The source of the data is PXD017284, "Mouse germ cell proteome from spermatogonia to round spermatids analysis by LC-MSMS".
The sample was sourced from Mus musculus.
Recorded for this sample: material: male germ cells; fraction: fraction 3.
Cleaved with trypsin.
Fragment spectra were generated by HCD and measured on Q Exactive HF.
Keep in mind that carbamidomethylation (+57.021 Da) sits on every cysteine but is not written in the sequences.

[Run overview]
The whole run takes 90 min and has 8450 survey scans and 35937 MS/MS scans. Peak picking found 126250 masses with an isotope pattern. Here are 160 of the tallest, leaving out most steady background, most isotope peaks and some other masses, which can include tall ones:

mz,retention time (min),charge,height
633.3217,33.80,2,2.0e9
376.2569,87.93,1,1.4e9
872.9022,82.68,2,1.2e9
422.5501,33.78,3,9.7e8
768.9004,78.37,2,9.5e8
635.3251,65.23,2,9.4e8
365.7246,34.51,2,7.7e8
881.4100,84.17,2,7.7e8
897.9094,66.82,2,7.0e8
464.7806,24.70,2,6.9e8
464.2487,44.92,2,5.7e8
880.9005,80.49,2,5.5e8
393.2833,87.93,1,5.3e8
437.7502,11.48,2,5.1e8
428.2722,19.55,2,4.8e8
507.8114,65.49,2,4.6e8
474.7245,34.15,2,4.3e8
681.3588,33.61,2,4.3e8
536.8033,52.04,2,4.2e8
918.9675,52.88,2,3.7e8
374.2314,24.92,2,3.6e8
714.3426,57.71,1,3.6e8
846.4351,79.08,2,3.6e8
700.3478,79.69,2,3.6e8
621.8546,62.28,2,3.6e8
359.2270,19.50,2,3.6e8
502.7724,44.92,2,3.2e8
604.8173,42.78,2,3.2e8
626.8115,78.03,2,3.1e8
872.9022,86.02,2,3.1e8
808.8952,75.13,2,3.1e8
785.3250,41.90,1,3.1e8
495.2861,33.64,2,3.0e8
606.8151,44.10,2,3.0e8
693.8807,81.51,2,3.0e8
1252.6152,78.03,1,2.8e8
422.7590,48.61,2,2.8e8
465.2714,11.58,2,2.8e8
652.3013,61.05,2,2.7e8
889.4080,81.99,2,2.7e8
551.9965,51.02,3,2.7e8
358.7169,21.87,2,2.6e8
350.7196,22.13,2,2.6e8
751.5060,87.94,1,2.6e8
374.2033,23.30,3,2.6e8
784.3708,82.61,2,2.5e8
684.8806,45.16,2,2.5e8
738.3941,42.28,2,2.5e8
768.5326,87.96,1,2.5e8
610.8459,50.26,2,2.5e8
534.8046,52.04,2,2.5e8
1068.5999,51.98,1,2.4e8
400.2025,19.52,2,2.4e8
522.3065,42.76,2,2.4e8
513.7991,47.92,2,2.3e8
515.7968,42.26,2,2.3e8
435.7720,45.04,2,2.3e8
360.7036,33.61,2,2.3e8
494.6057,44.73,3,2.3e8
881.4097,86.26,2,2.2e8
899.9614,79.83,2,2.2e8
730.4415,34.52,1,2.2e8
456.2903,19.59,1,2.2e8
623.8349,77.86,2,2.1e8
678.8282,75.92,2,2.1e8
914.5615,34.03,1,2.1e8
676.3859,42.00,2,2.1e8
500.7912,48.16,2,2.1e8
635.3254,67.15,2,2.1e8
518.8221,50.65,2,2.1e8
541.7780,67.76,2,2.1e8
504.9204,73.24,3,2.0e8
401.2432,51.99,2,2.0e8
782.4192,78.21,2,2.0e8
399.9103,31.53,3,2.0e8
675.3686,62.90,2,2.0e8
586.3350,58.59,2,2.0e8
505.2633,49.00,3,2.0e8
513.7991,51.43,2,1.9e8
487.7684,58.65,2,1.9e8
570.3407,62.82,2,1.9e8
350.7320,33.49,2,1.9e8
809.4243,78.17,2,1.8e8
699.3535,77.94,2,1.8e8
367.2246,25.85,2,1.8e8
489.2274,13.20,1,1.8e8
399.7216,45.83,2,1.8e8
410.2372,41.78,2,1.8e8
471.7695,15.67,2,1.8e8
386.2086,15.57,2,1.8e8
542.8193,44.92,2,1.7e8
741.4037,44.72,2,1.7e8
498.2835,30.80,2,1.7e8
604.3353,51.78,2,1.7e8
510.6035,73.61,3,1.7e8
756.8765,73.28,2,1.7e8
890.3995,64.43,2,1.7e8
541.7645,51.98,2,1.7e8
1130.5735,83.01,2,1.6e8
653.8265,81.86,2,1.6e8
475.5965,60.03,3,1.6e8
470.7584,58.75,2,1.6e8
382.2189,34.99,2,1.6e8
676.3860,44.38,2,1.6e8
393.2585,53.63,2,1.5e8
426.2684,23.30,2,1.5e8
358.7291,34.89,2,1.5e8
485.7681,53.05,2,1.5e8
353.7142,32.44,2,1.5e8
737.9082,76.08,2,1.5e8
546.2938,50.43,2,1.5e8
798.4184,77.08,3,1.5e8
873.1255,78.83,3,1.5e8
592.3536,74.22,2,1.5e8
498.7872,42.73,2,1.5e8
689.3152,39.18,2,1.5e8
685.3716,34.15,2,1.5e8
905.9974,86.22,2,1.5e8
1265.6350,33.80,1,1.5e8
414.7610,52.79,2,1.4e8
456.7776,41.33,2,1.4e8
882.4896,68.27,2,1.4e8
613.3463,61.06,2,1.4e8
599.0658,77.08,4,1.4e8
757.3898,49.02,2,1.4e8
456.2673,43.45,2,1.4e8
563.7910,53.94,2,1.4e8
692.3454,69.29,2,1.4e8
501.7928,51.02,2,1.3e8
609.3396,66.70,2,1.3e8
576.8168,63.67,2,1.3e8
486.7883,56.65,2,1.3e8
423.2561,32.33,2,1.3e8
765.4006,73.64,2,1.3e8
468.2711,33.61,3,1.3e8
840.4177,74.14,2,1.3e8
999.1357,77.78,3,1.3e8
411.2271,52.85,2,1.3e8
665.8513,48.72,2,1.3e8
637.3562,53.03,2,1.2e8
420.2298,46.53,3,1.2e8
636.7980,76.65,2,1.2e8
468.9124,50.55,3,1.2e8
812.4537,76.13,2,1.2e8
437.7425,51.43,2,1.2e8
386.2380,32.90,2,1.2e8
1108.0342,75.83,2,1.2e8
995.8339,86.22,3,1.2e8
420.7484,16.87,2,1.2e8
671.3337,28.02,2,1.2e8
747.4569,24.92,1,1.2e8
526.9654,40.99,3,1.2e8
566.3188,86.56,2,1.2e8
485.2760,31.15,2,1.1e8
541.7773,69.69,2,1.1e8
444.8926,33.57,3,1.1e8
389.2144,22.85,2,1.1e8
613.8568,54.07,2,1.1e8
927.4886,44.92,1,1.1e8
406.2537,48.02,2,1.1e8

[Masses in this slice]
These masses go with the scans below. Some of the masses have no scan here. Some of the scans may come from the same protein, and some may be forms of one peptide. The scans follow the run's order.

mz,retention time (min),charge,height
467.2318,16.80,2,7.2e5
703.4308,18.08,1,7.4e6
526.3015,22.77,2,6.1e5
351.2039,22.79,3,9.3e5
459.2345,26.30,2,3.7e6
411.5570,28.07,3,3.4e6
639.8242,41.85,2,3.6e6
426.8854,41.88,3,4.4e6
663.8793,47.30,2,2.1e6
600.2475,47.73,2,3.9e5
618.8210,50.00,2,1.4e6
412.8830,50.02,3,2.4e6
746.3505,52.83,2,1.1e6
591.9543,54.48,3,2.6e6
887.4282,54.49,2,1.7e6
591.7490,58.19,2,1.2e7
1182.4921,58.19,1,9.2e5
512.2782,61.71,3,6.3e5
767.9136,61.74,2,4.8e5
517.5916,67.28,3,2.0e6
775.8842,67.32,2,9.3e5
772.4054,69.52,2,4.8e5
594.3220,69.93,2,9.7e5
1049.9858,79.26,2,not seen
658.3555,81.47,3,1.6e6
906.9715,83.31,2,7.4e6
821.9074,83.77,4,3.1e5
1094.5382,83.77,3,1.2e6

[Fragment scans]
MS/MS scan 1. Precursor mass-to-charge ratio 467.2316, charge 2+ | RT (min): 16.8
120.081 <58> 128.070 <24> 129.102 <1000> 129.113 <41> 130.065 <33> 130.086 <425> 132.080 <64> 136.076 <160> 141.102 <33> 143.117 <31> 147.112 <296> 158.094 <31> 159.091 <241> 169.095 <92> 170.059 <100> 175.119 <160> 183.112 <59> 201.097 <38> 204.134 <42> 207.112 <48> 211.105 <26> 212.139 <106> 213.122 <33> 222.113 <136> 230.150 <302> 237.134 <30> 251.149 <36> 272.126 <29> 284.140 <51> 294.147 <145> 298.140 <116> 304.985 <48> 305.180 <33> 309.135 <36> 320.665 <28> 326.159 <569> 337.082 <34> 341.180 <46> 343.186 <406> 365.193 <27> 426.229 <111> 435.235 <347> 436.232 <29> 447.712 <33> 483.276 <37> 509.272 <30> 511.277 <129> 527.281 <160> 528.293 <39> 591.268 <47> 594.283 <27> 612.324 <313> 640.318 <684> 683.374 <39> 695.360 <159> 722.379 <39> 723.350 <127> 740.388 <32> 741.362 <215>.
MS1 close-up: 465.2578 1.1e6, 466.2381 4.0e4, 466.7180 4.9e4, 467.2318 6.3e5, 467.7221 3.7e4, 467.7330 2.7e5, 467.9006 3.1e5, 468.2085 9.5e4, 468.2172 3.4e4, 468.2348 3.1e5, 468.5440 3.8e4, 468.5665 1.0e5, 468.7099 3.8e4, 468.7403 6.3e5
Peptide call: WRPAEM(ox)K
Probability: 0.90
Protein: Ubiquitin carboxyl-terminal hydrolase 47 (Usp47, Q8BY87)
Explained peaks: y1-H2O 129.102, R immonium 129.113, y1-NH3 130.086, y1 147.112, W immonium 159.091, y2-CH4SO 230.150, y2 294.147, internal PAE 298.140, b5^2+ 320.665, b2-NH3 326.159, b2 343.186, precursor-CH4SO^2+ 435.235, b4 511.277, y5-CH4SO 527.281, a5 612.324, b5 640.318, b6-CH4SO 723.350

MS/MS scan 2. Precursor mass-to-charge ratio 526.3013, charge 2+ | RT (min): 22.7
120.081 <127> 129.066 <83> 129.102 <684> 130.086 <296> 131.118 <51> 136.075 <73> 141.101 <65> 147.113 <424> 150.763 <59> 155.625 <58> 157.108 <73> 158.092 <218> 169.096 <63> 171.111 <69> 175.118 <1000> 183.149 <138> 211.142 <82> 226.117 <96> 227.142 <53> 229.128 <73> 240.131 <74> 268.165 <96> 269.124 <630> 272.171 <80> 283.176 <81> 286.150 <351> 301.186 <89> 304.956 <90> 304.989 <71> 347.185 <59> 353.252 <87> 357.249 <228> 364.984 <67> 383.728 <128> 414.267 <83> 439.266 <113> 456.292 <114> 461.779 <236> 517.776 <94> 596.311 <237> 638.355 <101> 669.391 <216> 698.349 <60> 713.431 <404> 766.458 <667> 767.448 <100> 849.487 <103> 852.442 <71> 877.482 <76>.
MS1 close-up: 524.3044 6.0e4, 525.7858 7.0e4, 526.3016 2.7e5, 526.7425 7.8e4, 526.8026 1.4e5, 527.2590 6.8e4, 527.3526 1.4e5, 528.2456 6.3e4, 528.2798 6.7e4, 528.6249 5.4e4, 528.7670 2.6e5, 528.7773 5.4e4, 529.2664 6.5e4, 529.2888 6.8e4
Peptide call: ERPGGVPLAR
Probability: 0.99
Protein: Separin (Espl1, P60330)
Explained peaks: y1-H2O 157.108, y1-NH3 158.092, y1 175.118, internal PL-CO 183.149, internal PL 211.142, y2-NH3 229.128, b2-NH3 269.124, b2 286.150, b7^2+ 347.185, y8^2+ 383.728, y4-NH3 439.266, y4 456.292, y9^2+ 461.779, precursor-NH3^2+ 517.776, b6 596.311, y7 669.391, y8 766.458, a9 849.487, b9 877.482

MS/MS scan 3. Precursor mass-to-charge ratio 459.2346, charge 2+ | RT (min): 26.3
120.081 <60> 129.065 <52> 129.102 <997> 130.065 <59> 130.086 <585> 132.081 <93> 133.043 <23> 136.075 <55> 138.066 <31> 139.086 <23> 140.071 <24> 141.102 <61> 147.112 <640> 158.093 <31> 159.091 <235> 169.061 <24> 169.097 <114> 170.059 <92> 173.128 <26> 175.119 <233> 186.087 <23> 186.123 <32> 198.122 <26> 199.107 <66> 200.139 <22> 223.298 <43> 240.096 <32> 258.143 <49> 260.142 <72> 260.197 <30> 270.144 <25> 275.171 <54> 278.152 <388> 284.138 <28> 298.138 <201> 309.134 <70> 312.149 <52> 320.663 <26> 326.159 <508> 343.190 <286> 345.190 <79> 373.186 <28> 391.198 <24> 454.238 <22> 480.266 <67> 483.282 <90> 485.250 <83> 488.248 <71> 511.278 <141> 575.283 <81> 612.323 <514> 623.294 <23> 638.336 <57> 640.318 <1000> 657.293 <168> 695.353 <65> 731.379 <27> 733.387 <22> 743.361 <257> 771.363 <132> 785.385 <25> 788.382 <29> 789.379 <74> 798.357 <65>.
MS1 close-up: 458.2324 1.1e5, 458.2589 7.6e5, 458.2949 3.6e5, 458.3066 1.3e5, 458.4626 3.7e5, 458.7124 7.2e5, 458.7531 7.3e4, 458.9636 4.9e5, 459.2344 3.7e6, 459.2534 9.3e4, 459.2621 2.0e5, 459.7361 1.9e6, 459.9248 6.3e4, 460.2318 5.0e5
Relative to scan 1, this peptide measures about 15.99 Da lighter. Recurring here: scan 1's b2, b4, b5, b5^2+ and y1. Shifted by that mass: scan 1's y2 to 278.152.
Peptide call: WRPAEMK
Probability: 0.99
Protein: Ubiquitin carboxyl-terminal hydrolase 47 (Usp47, Q8BY87)
Explained peaks: y1-H2O 129.102, y1-NH3 130.086, internal PA-CO 141.102, y1 147.112, W immonium 159.091, internal PA 169.097, y2-H2O 260.142, y2 278.152, internal PAE 298.138, b5-NH3^2+ 312.149, b5^2+ 320.663, b2-NH3 326.159, b2 343.190, internal RPAE 454.238, a4 483.282, b4 511.278, y5 575.283, a5 612.323, b5-NH3 623.294, b5 640.318, y6 731.379, a6 743.361, b6 771.363
Another precursor seems to contribute: KFDPMGQQTCSAHPAR, charge 4, m/z 458.46; its peaks: y1 175.119, b3 391.198, y4 480.266, b4 488.248, y6 638.336

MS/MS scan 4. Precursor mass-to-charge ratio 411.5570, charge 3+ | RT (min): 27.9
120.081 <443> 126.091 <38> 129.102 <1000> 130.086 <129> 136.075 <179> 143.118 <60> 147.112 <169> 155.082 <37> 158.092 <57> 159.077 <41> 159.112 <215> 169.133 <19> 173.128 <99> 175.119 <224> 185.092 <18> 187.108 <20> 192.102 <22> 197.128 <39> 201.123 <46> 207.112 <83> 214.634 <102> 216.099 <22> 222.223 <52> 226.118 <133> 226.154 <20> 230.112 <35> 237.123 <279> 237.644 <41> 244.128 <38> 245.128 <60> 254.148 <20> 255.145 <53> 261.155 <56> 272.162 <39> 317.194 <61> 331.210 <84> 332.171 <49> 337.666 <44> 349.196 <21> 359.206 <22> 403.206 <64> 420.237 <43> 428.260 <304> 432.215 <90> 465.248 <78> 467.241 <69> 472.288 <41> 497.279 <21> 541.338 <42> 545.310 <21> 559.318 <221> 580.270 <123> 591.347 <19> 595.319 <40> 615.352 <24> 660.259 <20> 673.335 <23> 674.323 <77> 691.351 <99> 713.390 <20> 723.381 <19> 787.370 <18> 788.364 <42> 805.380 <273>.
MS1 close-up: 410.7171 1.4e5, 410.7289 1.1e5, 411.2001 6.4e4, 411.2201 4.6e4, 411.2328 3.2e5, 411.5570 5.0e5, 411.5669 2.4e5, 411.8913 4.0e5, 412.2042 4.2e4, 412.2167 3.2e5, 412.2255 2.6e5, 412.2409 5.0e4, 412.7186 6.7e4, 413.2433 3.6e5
Peptide call: ISVKPQN(deam)GFNK
Probability: 0.99
Protein: SWI/SNF-related matrix-associated actin-dependent regulator of chromatin subfamily A containing DEAD/H box 1 (Smarcad1, Q04692)
Explained peaks: F immonium 120.081, y1-H2O 129.102, y1-NH3 130.086, y1 147.112, a2 173.128, b2 201.123, y2-NH3 244.128, y2 261.155, y4 465.248, y8^2+ 467.241, y5 580.270, y7 805.380

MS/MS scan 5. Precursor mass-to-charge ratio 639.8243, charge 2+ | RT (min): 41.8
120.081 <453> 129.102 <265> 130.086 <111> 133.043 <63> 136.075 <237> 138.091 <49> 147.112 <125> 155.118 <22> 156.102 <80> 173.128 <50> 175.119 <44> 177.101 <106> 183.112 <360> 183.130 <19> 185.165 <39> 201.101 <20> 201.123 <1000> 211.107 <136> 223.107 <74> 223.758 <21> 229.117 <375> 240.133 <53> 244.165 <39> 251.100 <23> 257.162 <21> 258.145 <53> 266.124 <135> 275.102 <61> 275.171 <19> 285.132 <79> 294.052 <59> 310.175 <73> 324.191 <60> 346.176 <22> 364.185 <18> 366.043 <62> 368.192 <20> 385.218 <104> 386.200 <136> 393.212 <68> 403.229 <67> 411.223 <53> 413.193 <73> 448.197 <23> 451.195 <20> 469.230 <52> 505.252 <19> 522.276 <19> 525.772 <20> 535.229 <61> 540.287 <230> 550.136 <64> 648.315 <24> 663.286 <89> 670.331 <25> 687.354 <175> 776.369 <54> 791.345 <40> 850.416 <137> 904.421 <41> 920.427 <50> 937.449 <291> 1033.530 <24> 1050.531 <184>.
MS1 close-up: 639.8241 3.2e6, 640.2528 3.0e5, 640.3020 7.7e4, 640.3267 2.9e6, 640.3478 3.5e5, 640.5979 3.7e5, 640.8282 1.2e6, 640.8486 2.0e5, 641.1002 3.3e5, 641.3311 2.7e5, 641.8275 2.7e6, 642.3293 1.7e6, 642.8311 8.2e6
Peptide call: EVLSYFHQQK
Probability: 0.99
Protein: Condensin-2 complex subunit G2 (Ncapg2, Q6DFV1)
Explained peaks: F immonium 120.081, y1-H2O 129.102, y1-NH3 130.086, Y immonium 136.075, y1 147.112, a2 201.123, b2-H2O 211.107, internal SY-CO 223.107, b2 229.117, internal SY 251.100, y2-H2O 257.162, y2-NH3 258.145, internal HQ 266.124, y2 275.171, internal FH 285.132, b3-H2O 324.191, internal LSY-H2O 346.176, internal LSY 364.185, y3-H2O 385.218, y3-NH3 386.200, y3 403.229, b4-H2O 411.223, internal FHQ 413.193, internal YFH 448.197, y7^2+ 469.230, y4-H2O 522.276, y8^2+ 525.772, internal SYFH 535.229, y4 540.287, y5-NH3 670.331, y5 687.354, y6 850.416, y7-NH3 920.427, y7 937.449, y8 1050.531

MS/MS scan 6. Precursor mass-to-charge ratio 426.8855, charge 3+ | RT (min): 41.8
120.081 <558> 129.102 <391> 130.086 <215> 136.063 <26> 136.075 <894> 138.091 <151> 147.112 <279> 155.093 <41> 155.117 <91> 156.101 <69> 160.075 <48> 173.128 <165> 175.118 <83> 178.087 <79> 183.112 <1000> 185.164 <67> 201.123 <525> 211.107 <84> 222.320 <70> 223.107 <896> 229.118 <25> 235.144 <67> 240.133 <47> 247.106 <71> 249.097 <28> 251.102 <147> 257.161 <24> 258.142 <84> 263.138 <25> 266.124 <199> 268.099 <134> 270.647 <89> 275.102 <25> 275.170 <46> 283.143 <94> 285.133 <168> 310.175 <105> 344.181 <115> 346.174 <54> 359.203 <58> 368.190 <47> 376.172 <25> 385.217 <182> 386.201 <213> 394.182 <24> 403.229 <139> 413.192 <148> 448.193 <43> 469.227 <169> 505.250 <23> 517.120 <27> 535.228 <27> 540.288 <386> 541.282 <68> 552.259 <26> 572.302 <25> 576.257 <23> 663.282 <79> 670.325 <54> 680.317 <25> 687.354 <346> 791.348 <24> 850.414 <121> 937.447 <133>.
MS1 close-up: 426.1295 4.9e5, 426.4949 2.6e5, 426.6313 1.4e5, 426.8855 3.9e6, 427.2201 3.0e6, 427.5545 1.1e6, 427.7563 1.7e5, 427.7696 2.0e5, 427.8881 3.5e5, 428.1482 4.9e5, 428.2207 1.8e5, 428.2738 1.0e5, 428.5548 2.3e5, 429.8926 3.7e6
Same neutral mass as scan 5, in a different charge state and at about the same time. The peaks in common include that scan's y1, y2, y3, y4, y5, y6, y7 and y7^2+.
Peptide call: EVLSYFHQQK
Probability: 0.99
Protein: Condensin-2 complex subunit G2 (Ncapg2, Q6DFV1)
Explained peaks: F immonium 120.081, y1-H2O 129.102, y1-NH3 130.086, Y immonium 136.075, y2^2+ 138.091, y1 147.112, a2 201.123, b2-H2O 211.107, internal SY-CO 223.107, b2 229.118, internal SY 251.102, y2-H2O 257.161, y2-NH3 258.142, internal HQ 266.124, y4^2+ 270.647, y2 275.170, internal FH 285.133, y5^2+ 344.181, y3-H2O 385.217, y3-NH3 386.201, internal HQQ 394.182, y3 403.229, internal FHQ 413.192, internal YFH 448.193, y7^2+ 469.227, internal SYFH 535.228, y4 540.288, internal YFHQ 576.257, y5-NH3 670.325, y5 687.354, y6 850.414, y7 937.447

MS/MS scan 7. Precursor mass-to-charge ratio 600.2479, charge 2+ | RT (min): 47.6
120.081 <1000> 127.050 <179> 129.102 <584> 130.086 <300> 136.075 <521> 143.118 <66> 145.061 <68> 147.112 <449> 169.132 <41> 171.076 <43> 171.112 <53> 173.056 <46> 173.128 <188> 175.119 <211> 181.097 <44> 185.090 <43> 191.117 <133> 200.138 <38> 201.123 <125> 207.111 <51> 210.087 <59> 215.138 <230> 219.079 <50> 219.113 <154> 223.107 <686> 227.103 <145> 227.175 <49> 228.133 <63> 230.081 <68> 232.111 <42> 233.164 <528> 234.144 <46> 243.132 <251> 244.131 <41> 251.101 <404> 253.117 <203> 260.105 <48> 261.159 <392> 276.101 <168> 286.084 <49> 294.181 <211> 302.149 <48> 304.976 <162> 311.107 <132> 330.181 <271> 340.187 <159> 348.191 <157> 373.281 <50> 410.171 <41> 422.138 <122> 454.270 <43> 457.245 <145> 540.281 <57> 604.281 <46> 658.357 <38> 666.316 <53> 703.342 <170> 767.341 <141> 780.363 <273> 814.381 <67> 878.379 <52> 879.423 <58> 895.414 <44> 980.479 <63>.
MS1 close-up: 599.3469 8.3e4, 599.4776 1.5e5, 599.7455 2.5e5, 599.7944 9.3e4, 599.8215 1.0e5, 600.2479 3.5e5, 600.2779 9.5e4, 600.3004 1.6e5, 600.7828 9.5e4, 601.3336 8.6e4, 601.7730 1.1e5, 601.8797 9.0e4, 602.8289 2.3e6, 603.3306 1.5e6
Peptide call: GDMQYM(ox)YFK isolated at M+1
Probability: 0.99
Protein: Ubiquitin carboxyl-terminal hydrolase 47 (Usp47, Q8BY87)
Explained peaks: F immonium 120.081, y1-H2O 129.102, y1-NH3 130.086, Y immonium 136.075, a2 145.061, y1 147.112, b2 173.056, a3 276.101, b3-H2O 286.084, y2 294.181, y3 457.245, y4-CH4SO 540.281, y4 604.281, y5-CH4SO 703.342, y5 767.341, y6-NH3 878.379, y6 895.414

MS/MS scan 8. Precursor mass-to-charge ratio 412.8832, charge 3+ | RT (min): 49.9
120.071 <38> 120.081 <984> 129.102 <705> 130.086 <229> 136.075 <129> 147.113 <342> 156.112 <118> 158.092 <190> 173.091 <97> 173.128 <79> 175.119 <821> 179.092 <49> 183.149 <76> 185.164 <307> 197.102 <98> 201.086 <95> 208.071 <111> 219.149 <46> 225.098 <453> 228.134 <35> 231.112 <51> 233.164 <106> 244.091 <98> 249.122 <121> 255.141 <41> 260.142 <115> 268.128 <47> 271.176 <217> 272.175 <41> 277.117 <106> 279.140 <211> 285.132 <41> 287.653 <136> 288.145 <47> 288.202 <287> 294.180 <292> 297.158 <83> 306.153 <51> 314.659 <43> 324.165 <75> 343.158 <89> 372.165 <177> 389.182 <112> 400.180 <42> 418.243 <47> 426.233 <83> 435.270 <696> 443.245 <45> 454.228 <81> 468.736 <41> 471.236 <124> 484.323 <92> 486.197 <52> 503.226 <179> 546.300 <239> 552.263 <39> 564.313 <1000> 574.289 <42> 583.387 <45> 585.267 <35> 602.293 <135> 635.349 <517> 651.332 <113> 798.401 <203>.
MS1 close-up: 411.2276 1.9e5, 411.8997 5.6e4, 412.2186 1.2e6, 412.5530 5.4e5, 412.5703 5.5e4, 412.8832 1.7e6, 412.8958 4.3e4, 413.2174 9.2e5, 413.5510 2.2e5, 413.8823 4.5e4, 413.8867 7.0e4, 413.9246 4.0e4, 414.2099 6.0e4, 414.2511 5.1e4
Peptide call: MKENVAEFLR
Probability: 0.98
Protein: Centromere protein N (Cenpn, Q9CZW2)
Explained peaks: F immonium 120.081, y1-NH3 158.092, internal AE-CO 173.091, y1 175.119, internal AE 201.086, internal EN 244.091, internal EF-CO 249.122, b2 260.142, y2-NH3 271.176, internal EF 277.117, y2 288.202, internal ENV 343.158, b3 389.182, y3-NH3 418.243, y3 435.270, b4-NH3 486.197, b4 503.226, y4-H2O 546.300, y4 564.313, b5-NH3 585.267, b5 602.293, y5 635.349

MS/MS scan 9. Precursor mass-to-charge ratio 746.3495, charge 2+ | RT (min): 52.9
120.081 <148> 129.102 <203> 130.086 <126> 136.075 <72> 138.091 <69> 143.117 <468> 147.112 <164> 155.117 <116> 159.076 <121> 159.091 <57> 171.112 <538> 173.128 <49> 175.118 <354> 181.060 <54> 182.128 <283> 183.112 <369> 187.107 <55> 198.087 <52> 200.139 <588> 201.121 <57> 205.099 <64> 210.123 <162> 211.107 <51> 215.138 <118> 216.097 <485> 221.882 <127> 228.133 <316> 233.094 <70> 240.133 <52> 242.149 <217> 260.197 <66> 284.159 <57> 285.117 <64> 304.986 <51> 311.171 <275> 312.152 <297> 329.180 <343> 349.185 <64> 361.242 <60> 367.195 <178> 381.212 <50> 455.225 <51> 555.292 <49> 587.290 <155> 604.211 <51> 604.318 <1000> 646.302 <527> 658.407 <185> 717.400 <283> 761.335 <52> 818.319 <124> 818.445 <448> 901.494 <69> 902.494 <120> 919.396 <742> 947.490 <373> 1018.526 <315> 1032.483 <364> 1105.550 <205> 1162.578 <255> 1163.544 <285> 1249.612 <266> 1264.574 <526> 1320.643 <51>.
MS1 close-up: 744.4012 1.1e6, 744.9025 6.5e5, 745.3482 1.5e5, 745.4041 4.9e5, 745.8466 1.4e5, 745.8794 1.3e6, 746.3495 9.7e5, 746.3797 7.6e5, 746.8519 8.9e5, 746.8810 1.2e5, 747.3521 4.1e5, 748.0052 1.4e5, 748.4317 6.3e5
Peptide call: QVTMLTGN(deam)GGGWNR
Probability: 0.98
Protein: SWI/SNF-related matrix-associated actin-dependent regulator of chromatin subfamily A containing DEAD/H box 1 (Smarcad1, Q04692)
Explained peaks: W immonium 159.091, y1 175.118, a2 200.139, b2-H2O 210.123, b2-NH3 211.107, b2 228.133, b3-H2O 311.171, b3-NH3 312.152, b3 329.180, b5-H2O 555.292, y6 646.302, y7 761.335, y9 919.396, y10 1032.483, y11 1163.544, y12 1264.574

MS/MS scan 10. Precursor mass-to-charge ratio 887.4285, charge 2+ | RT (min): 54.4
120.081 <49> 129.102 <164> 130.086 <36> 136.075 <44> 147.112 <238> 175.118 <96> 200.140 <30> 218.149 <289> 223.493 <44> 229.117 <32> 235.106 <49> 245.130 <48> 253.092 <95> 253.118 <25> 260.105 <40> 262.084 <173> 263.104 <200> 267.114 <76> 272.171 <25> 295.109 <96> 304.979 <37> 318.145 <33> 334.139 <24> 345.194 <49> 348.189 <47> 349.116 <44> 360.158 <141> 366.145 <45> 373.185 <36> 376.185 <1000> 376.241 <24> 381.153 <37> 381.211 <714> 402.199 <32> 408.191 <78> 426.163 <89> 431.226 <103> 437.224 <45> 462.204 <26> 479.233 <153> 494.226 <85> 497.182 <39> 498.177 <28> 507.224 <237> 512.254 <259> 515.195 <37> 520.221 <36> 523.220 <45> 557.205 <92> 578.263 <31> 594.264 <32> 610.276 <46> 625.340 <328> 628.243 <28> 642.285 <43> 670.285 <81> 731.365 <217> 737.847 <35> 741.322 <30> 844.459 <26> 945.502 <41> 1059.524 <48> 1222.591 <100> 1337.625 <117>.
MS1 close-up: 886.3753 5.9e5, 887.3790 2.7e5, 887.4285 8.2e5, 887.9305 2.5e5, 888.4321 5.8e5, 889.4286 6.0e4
Peptide call: WLHDYNTLPGSSIDR
Probability: 0.90
Protein: ATP synthase subunit s, mitochondrial (Dmac2l, Q9CRA7)
Explained peaks: Y immonium 136.075, y1 175.118, a2 272.171, b3 437.224, y7 731.365, y13^2+ 737.847, y8 844.459, y9 945.502, y10 1059.524, y11 1222.591, y12 1337.625

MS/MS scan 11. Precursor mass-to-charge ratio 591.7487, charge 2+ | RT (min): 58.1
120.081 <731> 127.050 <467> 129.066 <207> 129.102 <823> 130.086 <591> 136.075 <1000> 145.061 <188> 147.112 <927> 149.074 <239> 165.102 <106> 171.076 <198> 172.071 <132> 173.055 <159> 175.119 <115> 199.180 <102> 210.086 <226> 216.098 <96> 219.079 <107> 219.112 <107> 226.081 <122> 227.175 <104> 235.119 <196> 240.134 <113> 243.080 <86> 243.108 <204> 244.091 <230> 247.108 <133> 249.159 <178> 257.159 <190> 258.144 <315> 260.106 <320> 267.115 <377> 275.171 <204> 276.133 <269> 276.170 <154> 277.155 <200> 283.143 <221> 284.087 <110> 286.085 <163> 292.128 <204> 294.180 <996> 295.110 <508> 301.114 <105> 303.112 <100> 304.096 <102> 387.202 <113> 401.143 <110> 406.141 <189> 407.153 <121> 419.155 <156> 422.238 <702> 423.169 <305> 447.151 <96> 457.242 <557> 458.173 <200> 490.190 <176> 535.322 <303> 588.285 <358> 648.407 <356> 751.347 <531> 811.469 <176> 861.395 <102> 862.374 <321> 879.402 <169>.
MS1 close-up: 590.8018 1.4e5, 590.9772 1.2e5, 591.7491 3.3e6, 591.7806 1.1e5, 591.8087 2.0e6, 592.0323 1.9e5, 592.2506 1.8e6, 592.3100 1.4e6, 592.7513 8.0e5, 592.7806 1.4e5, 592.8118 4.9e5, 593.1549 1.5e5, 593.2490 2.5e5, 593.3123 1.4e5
Peptide call: GDMQYMYFK
Probability: 0.99
Protein: Ubiquitin carboxyl-terminal hydrolase 47 (Usp47, Q8BY87)
Explained peaks: F immonium 120.081, y1-H2O 129.102, y1-NH3 130.086, Y immonium 136.075, a2 145.061, y1 147.112, b2 173.055, internal MQ 260.106, internal YM-CO 267.115, y2-H2O 276.170, y2-NH3 277.155, b3-H2O 286.085, internal QY 292.128, y2 294.180, internal YM 295.110, b3 304.096, internal MQY 423.169, y3 457.242, internal YMY 458.173, y4 588.285, y5 751.347, y6-NH3 862.374, y6 879.402
Another precursor seems to contribute: AGNEYLIFQK, charge 2, m/z 591.81; its peaks: b2 129.066, b3 243.108, y2 275.171, y3 422.238, y4 535.322, y5 648.407, y6 811.469

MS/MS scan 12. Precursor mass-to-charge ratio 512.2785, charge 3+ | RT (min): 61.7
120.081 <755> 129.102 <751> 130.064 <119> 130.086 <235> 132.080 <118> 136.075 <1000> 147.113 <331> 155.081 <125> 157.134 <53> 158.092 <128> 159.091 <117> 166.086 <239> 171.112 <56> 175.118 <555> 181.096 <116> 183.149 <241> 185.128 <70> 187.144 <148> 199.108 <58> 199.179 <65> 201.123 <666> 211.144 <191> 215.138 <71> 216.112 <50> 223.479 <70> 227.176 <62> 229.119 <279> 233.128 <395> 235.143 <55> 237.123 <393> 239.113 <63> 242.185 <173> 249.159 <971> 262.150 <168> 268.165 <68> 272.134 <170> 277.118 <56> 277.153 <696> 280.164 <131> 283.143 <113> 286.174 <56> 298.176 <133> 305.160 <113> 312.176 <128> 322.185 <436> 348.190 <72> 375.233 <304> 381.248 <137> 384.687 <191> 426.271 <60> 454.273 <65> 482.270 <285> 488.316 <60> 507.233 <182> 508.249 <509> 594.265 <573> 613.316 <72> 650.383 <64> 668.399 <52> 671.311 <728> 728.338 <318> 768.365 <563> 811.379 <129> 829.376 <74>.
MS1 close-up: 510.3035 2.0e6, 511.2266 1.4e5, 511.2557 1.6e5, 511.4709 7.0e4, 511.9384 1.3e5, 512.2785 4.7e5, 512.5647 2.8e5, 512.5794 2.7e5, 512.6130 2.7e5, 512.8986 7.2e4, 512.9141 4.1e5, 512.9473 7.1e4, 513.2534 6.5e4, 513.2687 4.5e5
Peptide call: DILKPTVPYGEFR
Probability: 0.99
Protein: Mitogen-activated protein kinase 7 (Mapk7, Q9WVS8)
Explained peaks: F immonium 120.081, Y immonium 136.075, y1-NH3 158.092, internal PT-CO 171.112, y1 175.118, internal PT-H2O 181.096, internal PT 199.108, internal IL-CO 199.179, a2 201.123, internal IL 227.176, b2 229.119, internal LK 242.185, internal EF 277.118, internal PTV-H2O 280.164, internal PTV 298.176, y2-NH3 305.160, y2 322.185, b7-H2O^2+ 375.233, y6^2+ 384.687, internal KPTV 426.271, y4 508.249, b6-H2O 650.383, b6 668.399, y5 671.311, y6 768.365

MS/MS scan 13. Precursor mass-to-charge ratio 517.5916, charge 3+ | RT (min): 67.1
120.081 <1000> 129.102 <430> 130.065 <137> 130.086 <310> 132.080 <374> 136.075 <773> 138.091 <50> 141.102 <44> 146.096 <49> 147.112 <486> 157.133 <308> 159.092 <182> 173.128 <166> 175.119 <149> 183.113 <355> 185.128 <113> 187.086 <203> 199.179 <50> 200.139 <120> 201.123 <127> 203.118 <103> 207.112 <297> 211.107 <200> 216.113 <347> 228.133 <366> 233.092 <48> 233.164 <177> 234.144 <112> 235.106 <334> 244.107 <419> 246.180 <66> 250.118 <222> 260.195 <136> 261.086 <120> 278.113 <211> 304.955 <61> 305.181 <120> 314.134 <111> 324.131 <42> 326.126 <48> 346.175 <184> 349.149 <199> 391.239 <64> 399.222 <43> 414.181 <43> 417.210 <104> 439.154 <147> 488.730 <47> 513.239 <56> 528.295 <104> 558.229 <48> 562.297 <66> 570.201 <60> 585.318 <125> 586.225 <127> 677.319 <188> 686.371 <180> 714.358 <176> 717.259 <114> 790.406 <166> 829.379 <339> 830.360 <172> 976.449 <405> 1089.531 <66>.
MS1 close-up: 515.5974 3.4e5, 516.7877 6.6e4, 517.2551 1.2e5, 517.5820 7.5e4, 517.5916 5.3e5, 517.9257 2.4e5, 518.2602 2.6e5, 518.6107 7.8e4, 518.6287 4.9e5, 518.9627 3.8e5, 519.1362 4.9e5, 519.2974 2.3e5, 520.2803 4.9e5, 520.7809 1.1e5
Peptide call: LNYAIFDEGHMLK
Probability: 0.99
Protein: SWI/SNF-related matrix-associated actin-dependent regulator of chromatin subfamily A containing DEAD/H box 1 (Smarcad1, Q04692)
Explained peaks: F immonium 120.081, y1-H2O 129.102, y1-NH3 130.086, Y immonium 136.075, y1 147.112, a2 200.139, b2-NH3 211.107, b2 228.133, y2 260.195, internal EGH 324.131, internal GHM 326.126, internal NYA 349.149, y3 391.239, internal DEGH 439.154, y8^2+ 488.730, y4 528.295, y5 585.318, y6 714.358, y7 829.379, y8 976.449, y9 1089.531

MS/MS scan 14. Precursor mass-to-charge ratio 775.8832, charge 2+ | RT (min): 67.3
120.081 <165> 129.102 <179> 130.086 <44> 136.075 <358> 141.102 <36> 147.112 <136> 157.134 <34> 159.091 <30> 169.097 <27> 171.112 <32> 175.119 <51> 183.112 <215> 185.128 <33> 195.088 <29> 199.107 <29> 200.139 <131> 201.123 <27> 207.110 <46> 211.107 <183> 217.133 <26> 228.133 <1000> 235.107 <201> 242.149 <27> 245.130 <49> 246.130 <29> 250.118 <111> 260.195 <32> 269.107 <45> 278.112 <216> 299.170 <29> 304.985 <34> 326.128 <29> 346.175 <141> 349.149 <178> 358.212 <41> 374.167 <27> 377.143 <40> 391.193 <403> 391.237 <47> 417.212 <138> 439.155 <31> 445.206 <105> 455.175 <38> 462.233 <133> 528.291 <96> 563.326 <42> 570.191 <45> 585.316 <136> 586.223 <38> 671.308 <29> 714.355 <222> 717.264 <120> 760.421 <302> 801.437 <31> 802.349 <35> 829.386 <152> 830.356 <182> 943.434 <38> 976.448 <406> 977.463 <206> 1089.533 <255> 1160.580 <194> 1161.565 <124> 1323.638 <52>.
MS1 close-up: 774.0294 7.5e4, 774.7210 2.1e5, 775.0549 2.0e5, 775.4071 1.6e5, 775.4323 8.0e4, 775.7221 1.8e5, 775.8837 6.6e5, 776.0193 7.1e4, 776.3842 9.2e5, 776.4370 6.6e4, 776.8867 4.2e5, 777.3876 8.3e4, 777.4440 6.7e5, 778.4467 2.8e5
The same neutral mass as scan 13, in a different charge state and at about the same time. The peaks in common include scan 13's y2, y3, y4, y5, y6, y7, y8 and y9.
Peptide call: LNYAIFDEGHMLK
Probability: 0.99
Protein: SWI/SNF-related matrix-associated actin-dependent regulator of chromatin subfamily A containing DEAD/H box 1 (Smarcad1, Q04692)
Explained peaks: F immonium 120.081, y1-H2O 129.102, y1-NH3 130.086, Y immonium 136.075, y1 147.112, internal AI-CO 157.134, internal AI 185.128, internal GH 195.088, a2 200.139, internal YA-CO 207.110, b2-NH3 211.107, b2 228.133, internal YA 235.107, internal ML 245.130, internal NY-CO 250.118, y2 260.195, internal HM 269.107, internal NY 278.112, internal GHM 326.128, internal NYA 349.149, b3-NH3 374.167, b3 391.193, y3 391.237, internal DEGH 439.155, b4-NH3 445.206, b4 462.233, y4 528.291, y5 585.316, y6 714.355, y7 829.386, y8 976.448, y9 1089.533, y10 1160.580, y11 1323.638

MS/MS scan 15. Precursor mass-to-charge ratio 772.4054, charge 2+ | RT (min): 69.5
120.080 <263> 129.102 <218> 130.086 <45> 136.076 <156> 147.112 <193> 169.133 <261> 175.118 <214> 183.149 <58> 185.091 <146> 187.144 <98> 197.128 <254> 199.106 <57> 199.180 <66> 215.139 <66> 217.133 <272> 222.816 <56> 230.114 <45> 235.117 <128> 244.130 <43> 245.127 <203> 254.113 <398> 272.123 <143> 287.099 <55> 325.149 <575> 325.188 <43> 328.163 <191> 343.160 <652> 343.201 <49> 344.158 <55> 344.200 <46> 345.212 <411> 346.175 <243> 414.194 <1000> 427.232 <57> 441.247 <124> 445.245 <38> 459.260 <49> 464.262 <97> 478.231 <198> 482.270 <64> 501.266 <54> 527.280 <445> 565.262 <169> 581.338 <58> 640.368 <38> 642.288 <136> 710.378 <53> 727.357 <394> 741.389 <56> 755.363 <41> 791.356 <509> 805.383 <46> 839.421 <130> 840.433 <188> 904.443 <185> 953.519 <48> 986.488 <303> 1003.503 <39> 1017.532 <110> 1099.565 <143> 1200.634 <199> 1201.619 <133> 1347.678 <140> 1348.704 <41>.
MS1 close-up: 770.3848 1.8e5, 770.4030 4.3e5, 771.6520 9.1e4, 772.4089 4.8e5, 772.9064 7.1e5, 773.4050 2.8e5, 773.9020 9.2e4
Peptide call: VPFTIFEEVHPTK
Probability: 0.99
Protein: Separin (Espl1, P60330)
Explained peaks: F immonium 120.080, y1-H2O 129.102, y1-NH3 130.086, y1 147.112, a2 169.133, b2 197.128, internal PFT-H2O 328.163, b3 344.200, y3 345.212, internal PFT 346.175, b4-H2O 427.232, b4 445.245, internal PFTI 459.260, y4-H2O 464.262, y4 482.270, y5 581.338, y6 710.378, y7 839.421, y8 986.488, y9 1099.565, y10 1200.634, y11 1347.678

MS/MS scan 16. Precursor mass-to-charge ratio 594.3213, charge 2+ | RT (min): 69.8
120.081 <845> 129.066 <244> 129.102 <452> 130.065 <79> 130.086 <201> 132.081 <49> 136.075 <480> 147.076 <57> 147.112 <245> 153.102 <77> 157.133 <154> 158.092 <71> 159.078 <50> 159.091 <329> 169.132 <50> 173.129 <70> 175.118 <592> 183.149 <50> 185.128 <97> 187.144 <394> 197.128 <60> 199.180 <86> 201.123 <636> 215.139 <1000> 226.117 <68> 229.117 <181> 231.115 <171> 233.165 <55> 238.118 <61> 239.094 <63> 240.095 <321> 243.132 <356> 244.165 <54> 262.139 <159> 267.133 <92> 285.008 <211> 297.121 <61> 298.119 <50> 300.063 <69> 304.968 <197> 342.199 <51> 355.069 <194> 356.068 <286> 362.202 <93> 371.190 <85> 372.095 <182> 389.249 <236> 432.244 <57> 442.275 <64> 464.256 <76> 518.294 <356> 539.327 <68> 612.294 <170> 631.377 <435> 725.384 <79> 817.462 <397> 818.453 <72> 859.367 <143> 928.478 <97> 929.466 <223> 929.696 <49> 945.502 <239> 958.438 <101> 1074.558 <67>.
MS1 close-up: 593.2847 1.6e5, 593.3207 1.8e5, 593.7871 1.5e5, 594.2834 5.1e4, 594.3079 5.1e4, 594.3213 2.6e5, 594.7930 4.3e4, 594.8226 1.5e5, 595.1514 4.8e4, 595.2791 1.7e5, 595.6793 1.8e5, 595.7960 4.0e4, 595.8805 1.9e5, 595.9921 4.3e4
Peptide call: LEQWLETLR
Probability: 0.99
Protein: LIM domain kinase 1 (Limk1, P53668)
Explained peaks: y1-NH3 158.092, W immonium 159.091, y1 175.118, a2 215.139, b2 243.132, b3 371.190, y3 389.249, y7-H2O^2+ 464.256, y4 518.294, y5 631.377, y6 817.462, y7-NH3 928.478, y7 945.502, y8 1074.558

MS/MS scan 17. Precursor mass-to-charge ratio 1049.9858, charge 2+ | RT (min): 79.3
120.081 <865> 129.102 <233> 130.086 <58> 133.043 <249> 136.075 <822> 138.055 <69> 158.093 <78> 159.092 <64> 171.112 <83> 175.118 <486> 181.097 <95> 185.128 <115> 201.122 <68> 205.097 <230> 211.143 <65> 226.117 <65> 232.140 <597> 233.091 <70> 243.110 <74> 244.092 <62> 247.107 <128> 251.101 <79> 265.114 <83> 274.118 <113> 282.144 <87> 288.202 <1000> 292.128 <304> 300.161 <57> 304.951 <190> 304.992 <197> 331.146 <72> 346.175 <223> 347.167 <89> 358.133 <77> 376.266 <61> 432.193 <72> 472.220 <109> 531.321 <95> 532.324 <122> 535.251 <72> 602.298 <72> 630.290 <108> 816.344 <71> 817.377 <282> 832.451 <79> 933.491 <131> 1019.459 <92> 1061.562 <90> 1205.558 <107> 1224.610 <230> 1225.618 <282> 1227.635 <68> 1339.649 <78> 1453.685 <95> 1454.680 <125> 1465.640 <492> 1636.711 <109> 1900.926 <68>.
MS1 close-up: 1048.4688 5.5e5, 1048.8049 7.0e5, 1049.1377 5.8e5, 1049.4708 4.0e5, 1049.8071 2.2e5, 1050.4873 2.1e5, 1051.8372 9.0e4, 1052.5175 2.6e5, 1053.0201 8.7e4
Peptide call: YTVVGNPYWMAPEMIN(deam)GR
Probability: 0.99
Protein: LIM domain kinase 1 (Limk1, P53668)
Explained peaks: Y immonium 136.075, y1-NH3 158.093, W immonium 159.092, y1 175.118, y2 232.140, b2-H2O 247.107, b2 265.114, b3-H2O 346.175, y3 347.167, y7 817.377, y9 1019.459, y10 1205.558, y12 1465.640, y14 1636.711

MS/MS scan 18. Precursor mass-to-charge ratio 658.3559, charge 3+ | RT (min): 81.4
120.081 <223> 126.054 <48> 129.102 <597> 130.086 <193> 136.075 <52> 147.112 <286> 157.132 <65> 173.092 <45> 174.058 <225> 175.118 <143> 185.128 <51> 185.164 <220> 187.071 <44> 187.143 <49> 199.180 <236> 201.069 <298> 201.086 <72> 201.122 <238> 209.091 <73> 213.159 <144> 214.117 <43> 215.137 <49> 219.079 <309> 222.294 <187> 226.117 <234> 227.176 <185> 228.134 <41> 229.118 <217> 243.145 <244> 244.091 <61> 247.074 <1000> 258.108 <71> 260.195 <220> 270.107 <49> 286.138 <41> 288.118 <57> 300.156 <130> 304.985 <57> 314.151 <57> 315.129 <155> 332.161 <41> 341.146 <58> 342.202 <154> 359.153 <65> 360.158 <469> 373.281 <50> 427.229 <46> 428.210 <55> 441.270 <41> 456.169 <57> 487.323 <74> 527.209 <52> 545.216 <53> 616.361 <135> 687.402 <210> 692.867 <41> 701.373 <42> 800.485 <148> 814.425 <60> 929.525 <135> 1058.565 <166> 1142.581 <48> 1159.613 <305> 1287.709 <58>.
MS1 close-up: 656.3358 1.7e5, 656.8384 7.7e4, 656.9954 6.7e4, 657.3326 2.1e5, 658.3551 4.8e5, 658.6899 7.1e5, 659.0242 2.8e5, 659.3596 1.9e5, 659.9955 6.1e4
Peptide call: MDILVNKTEELAENILK
Probability: 0.99
Protein: HAUS augmin-like complex subunit 2 (Haus2, Q9CQS9)
Explained peaks: y1-H2O 129.102, y1-NH3 130.086, y1 147.112, internal LA-CO 157.132, internal AE-CO 173.092, internal LA 185.128, internal LV-CO 185.164, y3^2+ 187.143, internal IL-CO 199.180, internal AE 201.086, internal DI-CO 201.122, internal LV 213.159, internal VN 214.117, a2 219.079, internal IL 227.176, internal NI 228.134, internal DI 229.118, internal NK 243.145, internal EN 244.091, b2 247.074, y2 260.195, internal AEN 315.129, a3 332.161, internal DIL 342.202, b3 360.158, y3 373.281, internal LAEN 428.210, internal DILV 441.270, y4 487.323, y5 616.361, y6 687.402, y12-NH3^2+ 692.867, y12^2+ 701.373, y7 800.485, y8 929.525, y9 1058.565, y10-NH3 1142.581, y10 1159.613, y11 1287.709

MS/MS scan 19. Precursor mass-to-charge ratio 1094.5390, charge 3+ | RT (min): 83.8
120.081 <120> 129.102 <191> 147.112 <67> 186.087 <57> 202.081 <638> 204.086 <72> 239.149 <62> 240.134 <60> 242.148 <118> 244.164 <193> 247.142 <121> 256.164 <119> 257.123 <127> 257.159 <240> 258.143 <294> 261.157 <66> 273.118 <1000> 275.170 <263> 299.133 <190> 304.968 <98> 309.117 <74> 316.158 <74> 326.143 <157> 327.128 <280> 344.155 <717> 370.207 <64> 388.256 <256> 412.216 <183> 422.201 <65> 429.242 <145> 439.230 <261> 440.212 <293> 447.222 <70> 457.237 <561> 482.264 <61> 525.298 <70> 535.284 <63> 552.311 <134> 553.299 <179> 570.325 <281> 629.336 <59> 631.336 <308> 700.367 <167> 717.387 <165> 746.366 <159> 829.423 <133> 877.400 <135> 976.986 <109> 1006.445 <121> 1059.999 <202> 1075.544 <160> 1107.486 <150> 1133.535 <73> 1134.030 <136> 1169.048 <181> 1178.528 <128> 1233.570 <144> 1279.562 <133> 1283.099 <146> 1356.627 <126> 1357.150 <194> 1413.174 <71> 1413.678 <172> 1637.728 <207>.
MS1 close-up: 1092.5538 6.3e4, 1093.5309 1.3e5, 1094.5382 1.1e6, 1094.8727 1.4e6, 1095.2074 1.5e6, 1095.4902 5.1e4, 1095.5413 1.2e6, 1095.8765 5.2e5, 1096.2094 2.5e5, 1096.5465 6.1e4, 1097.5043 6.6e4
Peptide call: SNAALLFVEAFPIRDPNFTATEMDNEIQK
Probability: 0.99
Protein: Condensin-2 complex subunit G2 (Ncapg2, Q6DFV1)
Explained peaks: F immonium 120.081, y1-H2O 129.102, y1 147.112, internal NA 186.087, b2 202.081, internal IQ 242.148, internal FV 247.142, internal AAL 256.164, internal NAA 257.123, y2-H2O 257.159, y2-NH3 258.143, internal LF 261.157, b3 273.118, y2 275.170, a4 316.158, b4-H2O 326.143, b4-NH3 327.128, b4 344.155, internal NAAL 370.207, y3 388.256, a5 429.242, b5-H2O 439.230, b5-NH3 440.212, internal FVEA 447.222, b5 457.237, b6-H2O 552.311, b6-NH3 553.299, b6 570.325, y5 631.336, b7-NH3 700.367, b7 717.387, y6 746.366, y7 877.400, y8 1006.445, y18^2+ 1059.999, y9 1107.486, y19^2+ 1133.535, y19^2+ 13C 1134.030, y20^2+ 1169.048, y10 1178.528, y21^2+ 1233.570, y11 1279.562, y22^2+ 1283.099, y23^2+ 1356.627, y24^2+ 1413.174, y24^2+ 13C 1413.678, y14 1637.728

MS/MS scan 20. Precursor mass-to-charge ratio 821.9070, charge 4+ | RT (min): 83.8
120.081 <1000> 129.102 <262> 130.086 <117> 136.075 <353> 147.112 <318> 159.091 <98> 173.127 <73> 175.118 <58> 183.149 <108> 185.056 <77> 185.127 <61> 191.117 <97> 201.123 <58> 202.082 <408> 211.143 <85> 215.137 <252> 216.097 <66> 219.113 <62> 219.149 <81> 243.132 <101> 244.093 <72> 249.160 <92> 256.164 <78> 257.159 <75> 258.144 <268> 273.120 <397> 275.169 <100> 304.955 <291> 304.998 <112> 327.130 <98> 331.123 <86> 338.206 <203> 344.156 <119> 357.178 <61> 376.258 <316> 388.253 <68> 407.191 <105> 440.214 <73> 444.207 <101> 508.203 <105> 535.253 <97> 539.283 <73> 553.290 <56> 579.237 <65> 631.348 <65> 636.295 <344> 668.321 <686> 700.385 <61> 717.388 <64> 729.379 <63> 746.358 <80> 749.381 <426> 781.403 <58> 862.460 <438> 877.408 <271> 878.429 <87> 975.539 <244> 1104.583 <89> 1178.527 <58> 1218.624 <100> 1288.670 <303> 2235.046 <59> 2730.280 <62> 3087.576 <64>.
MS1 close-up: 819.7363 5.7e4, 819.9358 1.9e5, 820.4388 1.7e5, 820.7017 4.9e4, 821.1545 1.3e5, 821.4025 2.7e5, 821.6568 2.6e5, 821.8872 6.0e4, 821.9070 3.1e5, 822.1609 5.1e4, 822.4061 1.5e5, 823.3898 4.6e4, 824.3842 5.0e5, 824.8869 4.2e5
Peptide call: SNAALLFVEAFPIRDPNFTATEMDNEIQK isolated at M+3
Probability: 0.90
Protein: Condensin-2 complex subunit G2 (Ncapg2, Q6DFV1)
Explained peaks: F immonium 120.081, y1-H2O 129.102, y1-NH3 130.086, y1 147.112, b2-NH3 185.056, b2 202.082, internal AAL 256.164, y2-H2O 257.159, y2-NH3 258.144, b3 273.120, y2 275.169, b4-NH3 327.130, b4 344.156, internal NEI 357.178, y3 388.253, b5-NH3 440.214, b6-NH3 553.290, y5 631.348, b7 717.388, y6 746.358, b16-H2O^2+ 862.460, y7 877.408, y10 1178.527

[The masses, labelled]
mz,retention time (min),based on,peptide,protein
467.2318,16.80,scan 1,WRPAEM(ox)K,Usp47
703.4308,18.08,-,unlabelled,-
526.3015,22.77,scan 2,ERPGGVPLAR,Espl1
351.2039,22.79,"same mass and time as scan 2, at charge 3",ERPGGVPLAR,Espl1
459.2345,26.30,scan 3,WRPAEMK,Usp47
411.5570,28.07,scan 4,ISVKPQN(deam)GFNK,Smarcad1
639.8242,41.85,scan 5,EVLSYFHQQK,Ncapg2
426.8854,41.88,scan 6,EVLSYFHQQK,Ncapg2
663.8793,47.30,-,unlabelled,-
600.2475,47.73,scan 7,GDMQYM(ox)YFK isolated at M+1,Usp47
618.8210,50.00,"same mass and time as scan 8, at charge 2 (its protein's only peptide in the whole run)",MKENVAEFLR,Cenpn (rests on one peptide)
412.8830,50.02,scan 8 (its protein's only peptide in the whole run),MKENVAEFLR,Cenpn (rests on one peptide)
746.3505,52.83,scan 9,QVTMLTGN(deam)GGGWNR,Smarcad1
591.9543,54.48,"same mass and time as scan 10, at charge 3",WLHDYNTLPGSSIDR,Dmac2l
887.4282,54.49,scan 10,WLHDYNTLPGSSIDR,Dmac2l
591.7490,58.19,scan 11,GDMQYMYFK,Usp47
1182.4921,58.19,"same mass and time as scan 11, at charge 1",GDMQYMYFK,Usp47
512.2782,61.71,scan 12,DILKPTVPYGEFR,Mapk7
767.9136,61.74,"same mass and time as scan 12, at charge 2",DILKPTVPYGEFR,Mapk7
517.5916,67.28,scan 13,LNYAIFDEGHMLK,Smarcad1
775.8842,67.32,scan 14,LNYAIFDEGHMLK,Smarcad1
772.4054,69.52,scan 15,VPFTIFEEVHPTK,Espl1
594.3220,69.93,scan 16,LEQWLETLR,Limk1
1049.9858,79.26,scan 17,YTVVGNPYWMAPEMIN(deam)GR,Limk1
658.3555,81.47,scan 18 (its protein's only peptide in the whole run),MDILVNKTEELAENILK,Haus2 (rests on one peptide)
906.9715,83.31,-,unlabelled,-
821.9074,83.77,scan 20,SNAALLFVEAFPIRDPNFTATEMDNEIQK isolated at M+3,Ncapg2
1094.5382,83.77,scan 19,SNAALLFVEAFPIRDPNFTATEMDNEIQK,Ncapg2

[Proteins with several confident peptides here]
- Scans 1, 3, 7 and 11: 2 peptides of Ubiquitin carboxyl-terminal hydrolase 47 (Usp47, Q8BY87). These scans cover residues 1028-1036 and 1233-1239 of its 1376 residues.
- Scans 2 and 15: 2 peptides of Separin (Espl1, P60330). These scans cover residues 1355-1367 and 1659-1668 of its 2118 residues.
- Scans 4, 9, 13 and 14: 3 peptides of SWI/SNF-related matrix-associated actin-dependent regulator of chromatin subfamily A containing DEAD/H box 1 (Smarcad1, Q04692). These scans cover residues 327-337, 467-480 and 617-629 of its 1021 residues.
- Scans 5, 6, 19 and 20: 2 peptides of Condensin-2 complex subunit G2 (Ncapg2, Q6DFV1). These scans cover residues 308-317 and 347-375 of its 1138 residues.
- Scans 16 and 17: 2 peptides of LIM domain kinase 1 (Limk1, P53668). These scans cover residues 507-524 and 600-608 of its 647 residues.